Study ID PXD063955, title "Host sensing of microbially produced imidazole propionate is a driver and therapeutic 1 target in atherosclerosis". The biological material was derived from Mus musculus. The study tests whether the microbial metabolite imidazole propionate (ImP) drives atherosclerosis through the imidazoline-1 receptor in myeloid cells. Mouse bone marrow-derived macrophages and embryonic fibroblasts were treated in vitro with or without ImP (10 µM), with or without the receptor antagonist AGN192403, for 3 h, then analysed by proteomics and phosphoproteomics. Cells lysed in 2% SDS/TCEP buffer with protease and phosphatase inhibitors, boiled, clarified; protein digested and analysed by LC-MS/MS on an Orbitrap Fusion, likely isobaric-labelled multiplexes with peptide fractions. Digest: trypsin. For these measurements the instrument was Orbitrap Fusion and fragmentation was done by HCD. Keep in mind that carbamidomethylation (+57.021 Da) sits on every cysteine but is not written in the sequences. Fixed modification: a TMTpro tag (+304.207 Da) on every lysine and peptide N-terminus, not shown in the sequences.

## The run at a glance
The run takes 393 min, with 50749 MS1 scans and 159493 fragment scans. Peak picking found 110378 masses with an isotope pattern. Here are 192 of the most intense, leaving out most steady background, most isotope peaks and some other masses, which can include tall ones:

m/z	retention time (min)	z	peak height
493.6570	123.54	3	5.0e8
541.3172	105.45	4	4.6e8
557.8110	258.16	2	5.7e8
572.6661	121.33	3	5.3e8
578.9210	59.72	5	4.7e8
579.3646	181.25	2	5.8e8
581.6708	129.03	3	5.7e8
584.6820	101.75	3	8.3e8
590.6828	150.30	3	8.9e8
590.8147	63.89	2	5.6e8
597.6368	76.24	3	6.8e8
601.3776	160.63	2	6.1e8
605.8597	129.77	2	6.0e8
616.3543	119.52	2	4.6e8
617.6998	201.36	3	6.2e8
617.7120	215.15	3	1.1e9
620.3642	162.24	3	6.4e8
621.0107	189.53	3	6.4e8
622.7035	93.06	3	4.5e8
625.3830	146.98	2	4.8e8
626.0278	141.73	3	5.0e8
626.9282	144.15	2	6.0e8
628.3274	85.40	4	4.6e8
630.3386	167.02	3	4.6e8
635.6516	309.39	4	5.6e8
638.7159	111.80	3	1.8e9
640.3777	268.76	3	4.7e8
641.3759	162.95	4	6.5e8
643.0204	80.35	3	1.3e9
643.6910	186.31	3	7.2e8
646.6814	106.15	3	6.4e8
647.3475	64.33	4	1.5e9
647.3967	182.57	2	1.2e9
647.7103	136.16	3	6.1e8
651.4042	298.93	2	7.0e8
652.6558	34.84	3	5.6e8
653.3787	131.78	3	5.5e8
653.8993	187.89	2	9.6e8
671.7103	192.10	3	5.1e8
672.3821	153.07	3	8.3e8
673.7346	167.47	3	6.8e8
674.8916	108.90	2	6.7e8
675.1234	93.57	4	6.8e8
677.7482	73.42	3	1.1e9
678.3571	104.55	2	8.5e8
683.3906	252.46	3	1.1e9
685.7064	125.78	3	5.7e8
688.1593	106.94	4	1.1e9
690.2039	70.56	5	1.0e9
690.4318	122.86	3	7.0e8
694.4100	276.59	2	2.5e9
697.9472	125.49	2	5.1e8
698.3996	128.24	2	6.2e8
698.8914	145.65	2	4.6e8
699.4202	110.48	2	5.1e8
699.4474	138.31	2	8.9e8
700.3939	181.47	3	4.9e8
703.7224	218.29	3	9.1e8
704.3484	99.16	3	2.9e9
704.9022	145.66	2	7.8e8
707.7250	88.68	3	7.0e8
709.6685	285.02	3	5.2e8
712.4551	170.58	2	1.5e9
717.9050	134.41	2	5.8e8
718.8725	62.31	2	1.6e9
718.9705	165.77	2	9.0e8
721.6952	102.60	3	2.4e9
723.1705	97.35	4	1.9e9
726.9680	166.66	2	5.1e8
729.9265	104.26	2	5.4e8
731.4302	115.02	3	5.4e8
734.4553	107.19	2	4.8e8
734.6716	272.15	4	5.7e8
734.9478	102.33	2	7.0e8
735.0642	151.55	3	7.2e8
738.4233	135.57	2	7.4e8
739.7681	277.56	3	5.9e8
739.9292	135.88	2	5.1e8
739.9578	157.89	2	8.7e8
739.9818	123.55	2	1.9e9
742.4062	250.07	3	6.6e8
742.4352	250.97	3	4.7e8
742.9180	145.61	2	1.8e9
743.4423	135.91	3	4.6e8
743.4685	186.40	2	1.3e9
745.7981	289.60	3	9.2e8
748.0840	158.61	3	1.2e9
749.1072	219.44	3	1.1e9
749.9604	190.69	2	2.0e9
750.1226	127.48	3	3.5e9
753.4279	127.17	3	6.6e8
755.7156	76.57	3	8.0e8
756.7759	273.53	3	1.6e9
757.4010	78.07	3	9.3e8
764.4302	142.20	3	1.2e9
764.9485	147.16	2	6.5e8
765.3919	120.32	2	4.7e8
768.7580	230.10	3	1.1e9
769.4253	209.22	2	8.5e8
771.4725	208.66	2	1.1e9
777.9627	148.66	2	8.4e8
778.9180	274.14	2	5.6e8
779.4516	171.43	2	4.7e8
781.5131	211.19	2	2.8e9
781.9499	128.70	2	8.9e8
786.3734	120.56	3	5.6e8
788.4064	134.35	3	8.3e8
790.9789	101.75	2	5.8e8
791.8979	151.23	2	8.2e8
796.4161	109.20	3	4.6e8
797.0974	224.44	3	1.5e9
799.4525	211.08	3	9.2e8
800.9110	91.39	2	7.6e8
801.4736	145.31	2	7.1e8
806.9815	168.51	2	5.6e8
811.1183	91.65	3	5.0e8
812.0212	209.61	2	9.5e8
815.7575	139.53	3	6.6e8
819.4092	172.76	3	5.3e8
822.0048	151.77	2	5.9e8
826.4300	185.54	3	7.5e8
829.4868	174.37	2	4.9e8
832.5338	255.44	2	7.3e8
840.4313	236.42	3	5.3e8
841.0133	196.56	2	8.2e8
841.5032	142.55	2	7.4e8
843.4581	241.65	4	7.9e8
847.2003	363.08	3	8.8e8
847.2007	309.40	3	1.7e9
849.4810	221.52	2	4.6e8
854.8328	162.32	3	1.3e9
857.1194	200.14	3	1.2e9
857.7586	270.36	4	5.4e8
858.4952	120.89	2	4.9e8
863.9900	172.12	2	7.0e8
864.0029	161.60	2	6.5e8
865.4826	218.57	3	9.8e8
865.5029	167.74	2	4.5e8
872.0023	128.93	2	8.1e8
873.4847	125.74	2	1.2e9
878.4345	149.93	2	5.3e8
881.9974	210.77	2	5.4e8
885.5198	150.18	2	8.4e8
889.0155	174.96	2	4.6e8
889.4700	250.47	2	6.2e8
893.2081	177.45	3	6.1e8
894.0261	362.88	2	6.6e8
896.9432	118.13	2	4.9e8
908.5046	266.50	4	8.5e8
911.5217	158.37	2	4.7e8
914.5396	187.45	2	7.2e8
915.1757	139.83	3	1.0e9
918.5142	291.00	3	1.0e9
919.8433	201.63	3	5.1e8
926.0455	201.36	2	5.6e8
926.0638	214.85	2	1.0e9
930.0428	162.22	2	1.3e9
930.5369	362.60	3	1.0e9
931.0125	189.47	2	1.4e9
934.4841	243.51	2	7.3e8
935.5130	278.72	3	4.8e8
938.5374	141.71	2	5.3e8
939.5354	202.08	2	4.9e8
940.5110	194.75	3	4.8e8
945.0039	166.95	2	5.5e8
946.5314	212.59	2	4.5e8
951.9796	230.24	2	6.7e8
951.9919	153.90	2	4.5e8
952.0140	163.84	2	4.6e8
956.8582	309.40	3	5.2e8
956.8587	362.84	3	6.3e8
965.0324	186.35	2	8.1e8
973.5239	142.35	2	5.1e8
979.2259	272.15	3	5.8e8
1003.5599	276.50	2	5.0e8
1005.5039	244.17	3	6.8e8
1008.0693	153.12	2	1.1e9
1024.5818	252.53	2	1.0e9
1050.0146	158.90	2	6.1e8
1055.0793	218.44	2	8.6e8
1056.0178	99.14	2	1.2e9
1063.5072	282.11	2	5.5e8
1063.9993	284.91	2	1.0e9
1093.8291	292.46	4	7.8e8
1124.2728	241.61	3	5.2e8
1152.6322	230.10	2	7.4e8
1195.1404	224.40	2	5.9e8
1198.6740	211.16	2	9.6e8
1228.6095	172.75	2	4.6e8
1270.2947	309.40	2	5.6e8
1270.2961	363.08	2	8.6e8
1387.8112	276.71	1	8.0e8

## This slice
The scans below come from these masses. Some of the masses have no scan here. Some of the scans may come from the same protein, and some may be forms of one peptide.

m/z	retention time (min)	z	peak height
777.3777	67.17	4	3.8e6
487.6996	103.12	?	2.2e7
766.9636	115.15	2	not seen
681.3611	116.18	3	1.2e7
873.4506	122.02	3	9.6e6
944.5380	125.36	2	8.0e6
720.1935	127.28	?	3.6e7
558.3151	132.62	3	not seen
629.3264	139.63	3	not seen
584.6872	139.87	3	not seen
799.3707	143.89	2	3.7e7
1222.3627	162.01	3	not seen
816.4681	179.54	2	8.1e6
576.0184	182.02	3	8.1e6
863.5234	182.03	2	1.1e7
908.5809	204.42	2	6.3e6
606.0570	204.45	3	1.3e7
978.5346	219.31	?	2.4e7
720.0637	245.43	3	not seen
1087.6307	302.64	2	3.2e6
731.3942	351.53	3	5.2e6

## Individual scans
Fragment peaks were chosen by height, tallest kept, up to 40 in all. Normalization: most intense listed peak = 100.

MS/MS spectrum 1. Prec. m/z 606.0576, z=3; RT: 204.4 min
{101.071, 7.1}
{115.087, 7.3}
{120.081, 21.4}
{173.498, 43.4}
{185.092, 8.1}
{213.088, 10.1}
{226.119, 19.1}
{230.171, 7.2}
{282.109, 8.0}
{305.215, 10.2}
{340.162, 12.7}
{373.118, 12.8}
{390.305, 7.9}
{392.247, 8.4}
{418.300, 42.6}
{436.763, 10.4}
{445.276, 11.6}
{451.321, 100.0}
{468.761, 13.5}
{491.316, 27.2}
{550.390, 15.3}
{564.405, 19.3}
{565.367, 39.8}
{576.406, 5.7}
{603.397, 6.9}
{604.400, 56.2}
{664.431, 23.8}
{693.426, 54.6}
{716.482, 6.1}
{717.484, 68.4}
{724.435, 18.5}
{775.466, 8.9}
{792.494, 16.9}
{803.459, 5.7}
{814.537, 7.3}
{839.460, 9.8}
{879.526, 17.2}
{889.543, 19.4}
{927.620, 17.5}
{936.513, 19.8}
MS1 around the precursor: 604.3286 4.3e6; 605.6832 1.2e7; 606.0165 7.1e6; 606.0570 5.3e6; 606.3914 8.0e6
Best match: SVILPLPQNVK (near certain, 99%)
Fragment ions: 101.07 = imm Q; 226.12 = internal PQ; 305.22 = tag ion; 340.16 = internal PQN; 392.25 = b1; 436.76 = y5-17(2+); 445.28 = y5(2+); 451.32 = y1; 491.32 = b2; 550.39 = y2; 576.41 = a3; 604.40 = b3; 664.43 = y3; 717.48 = b4; 775.47 = y4-17; 792.49 = y4; 814.54 = b5; 889.54 = y5; 927.62 = b6
Apparently also in the isolation window: LFQVSPDCLK, 3+, precursor 605.68. Ions: 564.41 = y2; 565.37 = b2; 693.43 = b3; 724.44 = y3; 839.46 = y4; 879.53 = b5; 936.51 = y5

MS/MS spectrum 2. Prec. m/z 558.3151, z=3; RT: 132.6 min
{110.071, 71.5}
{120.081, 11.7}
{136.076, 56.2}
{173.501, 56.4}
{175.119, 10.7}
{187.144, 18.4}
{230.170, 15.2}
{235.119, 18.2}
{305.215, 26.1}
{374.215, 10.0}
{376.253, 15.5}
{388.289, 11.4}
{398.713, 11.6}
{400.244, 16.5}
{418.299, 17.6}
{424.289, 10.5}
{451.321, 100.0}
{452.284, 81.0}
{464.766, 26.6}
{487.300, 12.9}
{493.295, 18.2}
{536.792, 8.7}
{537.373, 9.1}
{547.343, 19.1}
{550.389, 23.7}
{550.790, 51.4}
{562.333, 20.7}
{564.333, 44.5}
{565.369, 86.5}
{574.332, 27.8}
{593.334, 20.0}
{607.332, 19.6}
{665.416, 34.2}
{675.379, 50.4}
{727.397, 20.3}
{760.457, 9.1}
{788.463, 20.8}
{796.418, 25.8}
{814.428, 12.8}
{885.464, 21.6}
Best match: STAYSALTSIAQR (very likely, 90%)
Fragment ions: 136.08 = imm Y; 175.12 = y1; 305.22 = tag ion; 374.22 = y3; 464.77 = y9-18(2+); 487.30 = y4; 493.30 = b2; 564.33 = b3; 574.33 = y5; 675.38 = y6; 727.40 = b4; 788.46 = y7; 796.42 = b5-18; 814.43 = b5; 885.46 = b6

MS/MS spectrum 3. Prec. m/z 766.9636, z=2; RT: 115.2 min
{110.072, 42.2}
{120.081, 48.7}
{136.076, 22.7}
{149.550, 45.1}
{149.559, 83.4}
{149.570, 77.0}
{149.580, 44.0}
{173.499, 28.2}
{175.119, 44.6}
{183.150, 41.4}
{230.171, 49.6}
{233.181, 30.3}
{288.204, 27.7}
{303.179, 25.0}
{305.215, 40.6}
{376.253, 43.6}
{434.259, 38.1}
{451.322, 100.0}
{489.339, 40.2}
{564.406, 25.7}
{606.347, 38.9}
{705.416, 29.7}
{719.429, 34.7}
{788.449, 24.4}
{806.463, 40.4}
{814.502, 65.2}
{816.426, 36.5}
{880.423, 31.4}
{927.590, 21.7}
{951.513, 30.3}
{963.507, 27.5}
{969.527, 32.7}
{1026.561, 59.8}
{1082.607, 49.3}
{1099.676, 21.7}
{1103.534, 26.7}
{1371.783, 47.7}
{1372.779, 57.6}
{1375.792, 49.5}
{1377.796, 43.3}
Best match: EATISYIK (near certain, 99%)
Fragment ions: 136.08 = imm Y; 305.22 = tag ion; 434.26 = b1; 451.32 = y1; 564.41 = y2; 606.35 = b3; 719.43 = b4; 788.45 = b5-18; 806.46 = b5; 814.50 = y4; 927.59 = y5; 951.51 = b6-18; 969.53 = b6; 1082.61 = b7; 1099.68 = y7

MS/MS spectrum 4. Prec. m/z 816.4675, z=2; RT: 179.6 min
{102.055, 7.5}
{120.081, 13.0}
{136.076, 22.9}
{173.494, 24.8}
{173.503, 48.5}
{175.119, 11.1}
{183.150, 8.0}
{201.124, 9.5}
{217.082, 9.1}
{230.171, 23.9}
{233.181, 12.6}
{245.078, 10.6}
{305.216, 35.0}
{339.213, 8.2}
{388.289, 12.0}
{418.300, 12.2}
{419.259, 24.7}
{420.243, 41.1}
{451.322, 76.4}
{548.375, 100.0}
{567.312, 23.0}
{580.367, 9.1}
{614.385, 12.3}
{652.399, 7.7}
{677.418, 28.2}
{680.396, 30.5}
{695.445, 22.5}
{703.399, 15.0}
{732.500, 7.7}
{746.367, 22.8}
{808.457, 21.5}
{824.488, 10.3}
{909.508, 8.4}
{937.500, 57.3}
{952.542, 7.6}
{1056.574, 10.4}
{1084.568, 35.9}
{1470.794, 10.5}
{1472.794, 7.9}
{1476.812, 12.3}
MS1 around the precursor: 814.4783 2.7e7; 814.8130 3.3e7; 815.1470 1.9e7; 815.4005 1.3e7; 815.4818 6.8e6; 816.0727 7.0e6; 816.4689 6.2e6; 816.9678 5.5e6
Best match: DFIQEFPK (near certain, 99%)
Fragment ions: 102.06 = imm E; 120.08 = imm F; 305.22 = tag ion; 420.24 = b1; 451.32 = y1; 548.38 = y2; 567.31 = b2; 652.40 = a3; 680.40 = b3; 695.45 = y3; 808.46 = b4; 824.49 = y4; 909.51 = a5; 937.50 = b5; 952.54 = y5; 1056.57 = a6; 1084.57 = b6

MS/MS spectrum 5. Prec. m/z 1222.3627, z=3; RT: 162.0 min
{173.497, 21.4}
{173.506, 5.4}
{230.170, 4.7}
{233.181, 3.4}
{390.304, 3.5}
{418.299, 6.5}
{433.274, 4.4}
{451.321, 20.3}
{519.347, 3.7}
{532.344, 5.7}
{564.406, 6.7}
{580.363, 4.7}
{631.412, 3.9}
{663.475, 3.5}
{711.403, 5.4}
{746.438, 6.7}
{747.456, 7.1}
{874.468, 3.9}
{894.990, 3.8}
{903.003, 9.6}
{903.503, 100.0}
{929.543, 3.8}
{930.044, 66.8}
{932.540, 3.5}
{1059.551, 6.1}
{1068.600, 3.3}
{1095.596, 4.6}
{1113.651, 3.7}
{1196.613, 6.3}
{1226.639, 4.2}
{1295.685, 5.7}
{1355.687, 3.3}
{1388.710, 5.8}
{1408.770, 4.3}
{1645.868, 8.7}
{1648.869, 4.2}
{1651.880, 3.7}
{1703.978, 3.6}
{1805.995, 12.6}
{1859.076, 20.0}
Best match: LNTEETVKVHVRAGLFHGTELLCK with an M+1 precursor (long shot, 35%) or ITLLRELGQGSFGMVYEGNAKDIIK (long shot, 20%)
The fragments do not clearly separate these candidates.
Fragment ions for the first candidate: 390.30 = a1; 418.30 = b1; 451.32 = y1; 532.34 = b2; 894.99 = y13-17(2+); 903.50 = y13(2+); 930.04 = b11(2+); 1408.77 = y9; 1806.00 = y13; 1859.08 = b11

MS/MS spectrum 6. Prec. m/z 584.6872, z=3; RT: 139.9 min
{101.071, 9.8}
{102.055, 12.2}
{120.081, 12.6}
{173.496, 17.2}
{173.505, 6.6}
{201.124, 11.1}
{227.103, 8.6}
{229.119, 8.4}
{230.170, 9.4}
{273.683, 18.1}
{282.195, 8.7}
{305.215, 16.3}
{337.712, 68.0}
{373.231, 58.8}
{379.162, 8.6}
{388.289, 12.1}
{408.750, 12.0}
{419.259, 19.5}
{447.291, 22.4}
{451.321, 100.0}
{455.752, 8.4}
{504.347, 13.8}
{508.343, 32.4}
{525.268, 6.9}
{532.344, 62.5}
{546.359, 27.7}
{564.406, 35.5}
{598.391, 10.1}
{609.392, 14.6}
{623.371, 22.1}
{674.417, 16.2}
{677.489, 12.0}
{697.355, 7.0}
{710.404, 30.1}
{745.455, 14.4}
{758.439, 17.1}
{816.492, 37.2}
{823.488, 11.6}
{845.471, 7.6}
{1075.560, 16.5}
Best match: NIPESTEILK (near certain, 99%)
Fragment ions: 102.06 = imm E; 305.22 = tag ion; 419.26 = b1; 451.32 = y1; 504.35 = a2; 532.34 = b2; 564.41 = y2; 677.49 = y3; 758.44 = b4; 845.47 = b5; 1075.56 = b7

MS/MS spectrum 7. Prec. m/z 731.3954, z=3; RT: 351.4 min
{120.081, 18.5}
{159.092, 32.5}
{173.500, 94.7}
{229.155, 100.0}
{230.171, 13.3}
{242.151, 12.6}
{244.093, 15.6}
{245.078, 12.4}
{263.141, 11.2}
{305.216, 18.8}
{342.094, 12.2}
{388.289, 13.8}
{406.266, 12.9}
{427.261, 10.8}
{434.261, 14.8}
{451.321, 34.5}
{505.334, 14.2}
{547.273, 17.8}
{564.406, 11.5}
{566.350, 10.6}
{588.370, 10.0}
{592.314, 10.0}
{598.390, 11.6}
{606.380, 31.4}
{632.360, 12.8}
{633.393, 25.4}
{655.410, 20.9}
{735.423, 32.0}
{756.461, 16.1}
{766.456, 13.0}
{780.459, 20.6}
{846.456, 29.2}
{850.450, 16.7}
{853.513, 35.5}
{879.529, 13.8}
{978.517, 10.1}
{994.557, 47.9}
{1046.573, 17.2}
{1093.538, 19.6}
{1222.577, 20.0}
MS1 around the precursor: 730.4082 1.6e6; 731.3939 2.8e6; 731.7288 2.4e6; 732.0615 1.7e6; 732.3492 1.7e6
Best match: unidentified
Some peaks fit a peptide that may have been co-isolated: SIQFVDWCPTGFK, 3+, precursor 731.73. Ions: 451.32 = y1; 505.33 = b2; 598.39 = y2; 633.39 = b3; 655.41 = y3; 756.46 = y4; 780.46 = b4; 853.51 = y5; 879.53 = b5; 994.56 = b6

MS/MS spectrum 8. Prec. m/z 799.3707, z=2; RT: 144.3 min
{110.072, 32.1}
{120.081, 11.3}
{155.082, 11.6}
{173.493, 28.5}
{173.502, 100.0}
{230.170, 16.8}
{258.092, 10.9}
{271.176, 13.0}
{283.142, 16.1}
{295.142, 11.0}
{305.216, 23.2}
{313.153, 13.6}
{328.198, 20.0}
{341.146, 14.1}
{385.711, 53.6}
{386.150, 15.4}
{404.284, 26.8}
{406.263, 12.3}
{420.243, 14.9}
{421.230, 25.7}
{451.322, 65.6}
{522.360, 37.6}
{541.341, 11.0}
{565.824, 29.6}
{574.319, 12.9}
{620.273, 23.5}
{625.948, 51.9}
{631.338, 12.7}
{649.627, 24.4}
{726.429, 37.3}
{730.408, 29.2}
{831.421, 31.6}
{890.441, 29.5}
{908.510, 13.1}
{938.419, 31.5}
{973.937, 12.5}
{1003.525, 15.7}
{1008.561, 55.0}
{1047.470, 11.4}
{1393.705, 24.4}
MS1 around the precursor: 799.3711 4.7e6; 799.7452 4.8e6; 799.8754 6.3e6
Best match: not identified

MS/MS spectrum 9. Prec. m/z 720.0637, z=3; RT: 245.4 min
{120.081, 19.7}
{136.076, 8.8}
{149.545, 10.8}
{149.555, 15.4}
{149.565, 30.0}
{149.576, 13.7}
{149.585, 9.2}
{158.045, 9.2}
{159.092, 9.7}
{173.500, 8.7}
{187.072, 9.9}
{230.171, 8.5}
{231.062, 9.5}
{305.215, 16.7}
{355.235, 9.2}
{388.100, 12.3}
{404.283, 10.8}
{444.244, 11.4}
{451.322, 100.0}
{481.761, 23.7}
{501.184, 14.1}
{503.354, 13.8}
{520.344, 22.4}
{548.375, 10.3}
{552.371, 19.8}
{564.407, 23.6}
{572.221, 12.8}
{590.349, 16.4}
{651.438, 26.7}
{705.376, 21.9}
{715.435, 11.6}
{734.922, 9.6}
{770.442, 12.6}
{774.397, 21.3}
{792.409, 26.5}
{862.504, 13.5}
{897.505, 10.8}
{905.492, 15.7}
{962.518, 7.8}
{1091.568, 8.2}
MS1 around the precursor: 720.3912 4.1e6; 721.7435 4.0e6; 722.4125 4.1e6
Best match: DAVDSLGEAVDMSIK (very likely, 90%)
Fragment ions: 187.07 = internal GE; 305.22 = tag ion; 451.32 = y1; 564.41 = y2; 590.35 = b3; 651.44 = y3; 705.38 = b4; 774.40 = b5-18; 792.41 = b5; 897.51 = y5; 905.49 = b6; 962.52 = b7; 1091.57 = b8

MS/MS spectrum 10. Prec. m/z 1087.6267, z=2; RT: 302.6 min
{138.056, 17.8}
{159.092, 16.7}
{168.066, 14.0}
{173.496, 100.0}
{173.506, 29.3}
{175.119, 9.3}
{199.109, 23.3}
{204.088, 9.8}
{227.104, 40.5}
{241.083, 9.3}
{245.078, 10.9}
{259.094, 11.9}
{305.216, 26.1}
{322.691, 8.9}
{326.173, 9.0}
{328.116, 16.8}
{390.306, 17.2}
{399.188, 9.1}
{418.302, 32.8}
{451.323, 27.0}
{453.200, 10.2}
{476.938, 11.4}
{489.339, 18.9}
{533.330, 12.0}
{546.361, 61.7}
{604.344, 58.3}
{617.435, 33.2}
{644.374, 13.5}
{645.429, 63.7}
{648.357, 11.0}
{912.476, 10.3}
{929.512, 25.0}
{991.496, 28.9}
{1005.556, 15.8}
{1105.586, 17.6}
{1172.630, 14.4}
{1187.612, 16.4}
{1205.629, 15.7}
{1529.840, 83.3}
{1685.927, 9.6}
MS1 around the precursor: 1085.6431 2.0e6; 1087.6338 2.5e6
Best match: LAGVPFLGSVPLDSQLTR (very likely, 90%)
Fragment ions: 175.12 = y1; 305.22 = tag ion; 326.17 = internal PLD; 390.31 = a1; 418.30 = b1; 489.34 = b2; 546.36 = b3; 604.34 = y5; 617.44 = a4; 645.43 = b4; 912.48 = y8-17; 929.51 = y8; 1172.63 = y11; 1529.84 = y14; 1685.93 = y16

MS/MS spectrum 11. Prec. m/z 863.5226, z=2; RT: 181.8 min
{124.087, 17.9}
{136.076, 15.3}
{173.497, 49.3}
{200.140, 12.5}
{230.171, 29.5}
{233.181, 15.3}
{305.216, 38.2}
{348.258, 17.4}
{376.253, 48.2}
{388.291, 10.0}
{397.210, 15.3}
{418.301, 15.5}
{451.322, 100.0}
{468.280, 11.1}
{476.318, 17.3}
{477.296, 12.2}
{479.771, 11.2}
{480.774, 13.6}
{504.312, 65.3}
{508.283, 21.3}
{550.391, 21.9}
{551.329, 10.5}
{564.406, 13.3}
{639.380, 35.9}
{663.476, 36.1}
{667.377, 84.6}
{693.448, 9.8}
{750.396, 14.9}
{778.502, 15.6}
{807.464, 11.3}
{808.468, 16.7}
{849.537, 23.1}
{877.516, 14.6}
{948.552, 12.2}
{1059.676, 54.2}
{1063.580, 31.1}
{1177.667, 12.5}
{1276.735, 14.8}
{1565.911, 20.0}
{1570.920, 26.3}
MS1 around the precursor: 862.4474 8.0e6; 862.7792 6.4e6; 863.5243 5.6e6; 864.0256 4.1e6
Best match: AQYPIADLVK (near certain, 99%)
Fragment ions: 136.08 = imm Y; 305.22 = tag ion; 348.26 = a1; 376.25 = b1; 397.21 = internal PIAD; 451.32 = y1; 476.32 = a2; 504.31 = b2; 550.39 = y2; 639.38 = a3; 663.48 = y3; 667.38 = b3; 778.50 = y4; 849.54 = y5; 877.52 = b5; 948.55 = b6; 1059.68 = y7; 1063.58 = b7

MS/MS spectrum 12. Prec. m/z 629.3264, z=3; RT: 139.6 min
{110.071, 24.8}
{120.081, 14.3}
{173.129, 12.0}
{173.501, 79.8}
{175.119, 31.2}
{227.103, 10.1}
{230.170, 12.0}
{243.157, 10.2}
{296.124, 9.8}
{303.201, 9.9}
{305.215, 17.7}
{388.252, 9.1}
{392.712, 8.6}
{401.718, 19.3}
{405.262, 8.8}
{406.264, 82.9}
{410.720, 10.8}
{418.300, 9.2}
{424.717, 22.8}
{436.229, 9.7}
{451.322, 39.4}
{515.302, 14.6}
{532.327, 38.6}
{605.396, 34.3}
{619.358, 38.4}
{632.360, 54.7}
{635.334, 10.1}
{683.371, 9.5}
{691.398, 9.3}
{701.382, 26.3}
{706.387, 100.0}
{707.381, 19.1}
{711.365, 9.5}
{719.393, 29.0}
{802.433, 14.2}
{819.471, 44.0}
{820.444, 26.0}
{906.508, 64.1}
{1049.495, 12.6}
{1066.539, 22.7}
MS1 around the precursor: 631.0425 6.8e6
Best match: TPESTCSLSSPFLR (near certain, 99%)
Fragment ions: 120.08 = imm F; 175.12 = y1; 227.10 = internal PE; 305.22 = tag ion; 406.26 = b1; 515.30 = y4-17; 532.33 = y4; 619.36 = y5; 632.36 = b3; 691.40 = a4; 701.38 = b4-18; 706.39 = y6; 719.39 = b4; 802.43 = b5-18; 819.47 = y7; 820.44 = b5; 906.51 = y8; 1049.50 = b7-18; 1066.54 = y9

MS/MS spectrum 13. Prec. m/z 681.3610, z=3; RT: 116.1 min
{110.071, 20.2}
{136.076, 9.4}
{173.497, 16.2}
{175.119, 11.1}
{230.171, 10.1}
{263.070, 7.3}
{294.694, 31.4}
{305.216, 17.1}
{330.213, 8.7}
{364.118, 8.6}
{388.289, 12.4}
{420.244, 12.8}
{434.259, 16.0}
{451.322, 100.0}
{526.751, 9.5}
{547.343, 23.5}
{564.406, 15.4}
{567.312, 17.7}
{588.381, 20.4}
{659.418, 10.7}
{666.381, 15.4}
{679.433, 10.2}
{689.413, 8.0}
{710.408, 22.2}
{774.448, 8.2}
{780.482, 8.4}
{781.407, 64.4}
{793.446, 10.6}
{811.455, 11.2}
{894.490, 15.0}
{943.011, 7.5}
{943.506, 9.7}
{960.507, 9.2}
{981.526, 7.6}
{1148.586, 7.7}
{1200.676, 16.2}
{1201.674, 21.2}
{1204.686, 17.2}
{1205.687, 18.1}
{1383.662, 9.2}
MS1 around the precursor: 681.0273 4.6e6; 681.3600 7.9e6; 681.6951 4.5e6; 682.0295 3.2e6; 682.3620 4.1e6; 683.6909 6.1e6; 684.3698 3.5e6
Best match: DFVDLSTGEDAHK (near certain, 99%)
Fragment ions: 110.07 = imm H; 294.69 = y2(2+); 305.22 = tag ion; 330.21 = y3(2+); 420.24 = b1; 451.32 = y1; 567.31 = b2; 588.38 = y2; 659.42 = y3; 666.38 = b3; 774.45 = y4; 781.41 = b4; 894.49 = b5; 960.51 = y6; 981.53 = b6; 1148.59 = y8; 1383.66 = b10
Apparently also in the isolation window: EIYTM[Oxidation]DSTTDIK, 3+, precursor 681.03. Ions: 547.34 = b2; 564.41 = y2; 679.43 = y3; 710.41 = b3; 780.48 = y4; 811.46 = b4

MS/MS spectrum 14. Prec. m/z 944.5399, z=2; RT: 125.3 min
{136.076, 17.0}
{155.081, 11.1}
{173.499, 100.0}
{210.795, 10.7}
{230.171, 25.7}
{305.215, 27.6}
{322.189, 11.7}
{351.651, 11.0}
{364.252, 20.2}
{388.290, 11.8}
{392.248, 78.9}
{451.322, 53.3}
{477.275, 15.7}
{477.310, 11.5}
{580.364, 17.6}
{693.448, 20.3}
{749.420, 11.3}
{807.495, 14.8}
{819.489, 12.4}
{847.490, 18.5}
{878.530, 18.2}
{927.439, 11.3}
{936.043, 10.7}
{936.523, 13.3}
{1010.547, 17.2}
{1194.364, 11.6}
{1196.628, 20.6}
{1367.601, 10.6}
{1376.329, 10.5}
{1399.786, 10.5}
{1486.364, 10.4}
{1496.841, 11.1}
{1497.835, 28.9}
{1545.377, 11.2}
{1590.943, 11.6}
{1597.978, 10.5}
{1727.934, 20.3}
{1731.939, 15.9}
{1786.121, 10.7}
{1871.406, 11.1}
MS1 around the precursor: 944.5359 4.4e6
Best match: SPSTGLYANLEK (near certain, 99%)
Fragment ions: 136.08 = imm Y; 305.22 = tag ion; 364.25 = a1; 392.25 = b1; 451.32 = y1; 580.36 = y2; 693.45 = y3; 807.50 = y4; 819.49 = a6; 847.49 = b6; 878.53 = y5; 1010.55 = b7; 1399.79 = y10; 1496.84 = y11

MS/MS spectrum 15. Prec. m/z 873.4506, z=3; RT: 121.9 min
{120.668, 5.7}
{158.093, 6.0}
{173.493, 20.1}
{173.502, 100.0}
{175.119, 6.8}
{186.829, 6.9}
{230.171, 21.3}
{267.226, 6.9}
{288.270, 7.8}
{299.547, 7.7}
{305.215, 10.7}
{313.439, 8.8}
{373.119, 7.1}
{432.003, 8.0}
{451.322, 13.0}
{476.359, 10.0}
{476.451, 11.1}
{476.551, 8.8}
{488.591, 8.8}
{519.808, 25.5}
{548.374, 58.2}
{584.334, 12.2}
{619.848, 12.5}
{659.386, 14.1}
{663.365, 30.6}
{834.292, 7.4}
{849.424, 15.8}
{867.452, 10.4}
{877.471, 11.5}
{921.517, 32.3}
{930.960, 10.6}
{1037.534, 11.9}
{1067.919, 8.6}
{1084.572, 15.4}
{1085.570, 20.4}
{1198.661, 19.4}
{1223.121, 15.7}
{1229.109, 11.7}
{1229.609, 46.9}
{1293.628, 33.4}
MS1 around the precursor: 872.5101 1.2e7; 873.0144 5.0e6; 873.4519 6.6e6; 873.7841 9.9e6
Best match: GKEDEASPCDYVLQVSGR (very likely, 90%)
Fragment ions: 158.09 = y1-17; 175.12 = y1; 305.22 = tag ion; 373.12 = internal PCD; 519.81 = b4(2+); 584.33 = b5(2+); 619.85 = b6(2+); 659.39 = y6; 663.37 = b7(2+); 849.42 = b10(2+); 867.45 = precursor-18(3+); 921.52 = y8; 930.96 = b11(2+); 1293.63 = y11

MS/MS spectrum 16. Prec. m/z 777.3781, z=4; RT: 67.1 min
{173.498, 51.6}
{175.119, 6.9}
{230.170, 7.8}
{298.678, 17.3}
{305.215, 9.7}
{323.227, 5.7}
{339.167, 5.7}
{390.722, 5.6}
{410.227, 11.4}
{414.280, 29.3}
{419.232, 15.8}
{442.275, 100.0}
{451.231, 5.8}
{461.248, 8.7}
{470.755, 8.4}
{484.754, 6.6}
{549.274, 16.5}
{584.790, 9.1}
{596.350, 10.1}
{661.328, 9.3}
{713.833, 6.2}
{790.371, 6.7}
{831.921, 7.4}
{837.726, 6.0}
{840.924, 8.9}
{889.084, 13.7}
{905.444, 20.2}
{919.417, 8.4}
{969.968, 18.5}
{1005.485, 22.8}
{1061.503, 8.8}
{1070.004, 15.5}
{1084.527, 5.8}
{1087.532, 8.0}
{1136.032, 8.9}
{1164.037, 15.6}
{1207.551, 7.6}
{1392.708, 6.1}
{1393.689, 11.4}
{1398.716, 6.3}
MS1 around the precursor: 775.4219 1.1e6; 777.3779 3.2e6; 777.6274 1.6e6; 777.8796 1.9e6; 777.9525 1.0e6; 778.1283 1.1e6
Best match: HPGPSGMEAEEEAEKEEAEAQSR (near certain, 99%)
Fragment ions: 175.12 = y1; 298.68 = b3(2+); 305.22 = tag ion; 339.17 = internal PGPS; 390.72 = b5(2+); 410.23 = b6-18(2+); 414.28 = a1; 419.23 = b6(2+); 442.28 = b1; 461.25 = y4; 484.75 = b7(2+); 549.27 = b8(2+); 584.79 = b9(2+); 596.35 = b3; 661.33 = y6; 713.83 = b11(2+); 790.37 = y7; 831.92 = y12-18(2+); 837.73 = y20(3+); 840.92 = y12(2+); 889.08 = y22(3+); 905.44 = y13(2+); 919.42 = y8; 969.97 = y14(2+); 1005.49 = y15(2+); 1061.50 = y16-17(2+); 1070.00 = y16(2+); 1164.04 = y18(2+); 1207.55 = y19(2+)

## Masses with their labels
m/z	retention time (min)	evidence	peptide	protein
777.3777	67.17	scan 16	HPGPSGMEAEEEAEKEEAEAQSR	Ppp1r18
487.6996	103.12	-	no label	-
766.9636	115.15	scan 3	EATISYIK	Pik3cb
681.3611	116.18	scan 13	DFVDLSTGEDAHK	Cdc123
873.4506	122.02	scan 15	GKEDEASPCDYVLQVSGR	Pik3cb
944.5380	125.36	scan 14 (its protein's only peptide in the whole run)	SPSTGLYANLEK	Sirt2 (rests on one peptide)
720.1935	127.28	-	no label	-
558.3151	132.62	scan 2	STAYSALTSIAQR	Nubp2
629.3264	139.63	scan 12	TPESTCSLSSPFLR	Psmg1
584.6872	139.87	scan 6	NIPESTEILK	Psmg1
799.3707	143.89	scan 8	no label	-
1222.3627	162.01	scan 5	LNTEETVKVHVRAGLFHGTELLCK with an M+1 precursor (only a guess)	Pik3cb, if the peptide is right
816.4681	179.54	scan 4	DFIQEFPK	Nubp2
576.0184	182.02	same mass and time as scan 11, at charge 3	AQYPIADLVK	Nnt
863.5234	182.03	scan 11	AQYPIADLVK	Nnt
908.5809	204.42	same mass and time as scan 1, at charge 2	SVILPLPQNVK	Cdc123
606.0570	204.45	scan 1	SVILPLPQNVK	Cdc123
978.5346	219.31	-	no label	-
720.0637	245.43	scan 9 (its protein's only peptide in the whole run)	DAVDSLGEAVDMSIK	Borcs6 (rests on one peptide)
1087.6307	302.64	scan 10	LAGVPFLGSVPLDSQLTR	Nubp2
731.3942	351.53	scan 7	no label	-

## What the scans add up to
- Scans 1 and 13: 2 peptides of Translation initiation factor eIF2 assembly protein (Cdc123, Q8CII2). These scans cover residues 25-35 and 309-321 of its 336 residues.
- Scans 2, 4 and 10: 3 peptides of Cytosolic Fe-S cluster assembly factor NUBP2 (Nubp2, Q9R061). These scans cover residues 221-238 and 245-265 of its 275 residues.
- Scans 3 and 15: 2 peptides of Phosphatidylinositol 4,5-bisphosphate 3-kinase catalytic subunit beta isoform (Pik3cb, Q8BTI9). These scans cover residues 43-50 and 230-247 of its 1064 residues. Scan 5 may belong here too.
- Scans 6 and 12: 2 peptides of Proteasome assembly chaperone 1 (Psmg1, Q9JK23). These scans cover residues 178-191 and 266-275 of its 289 residues.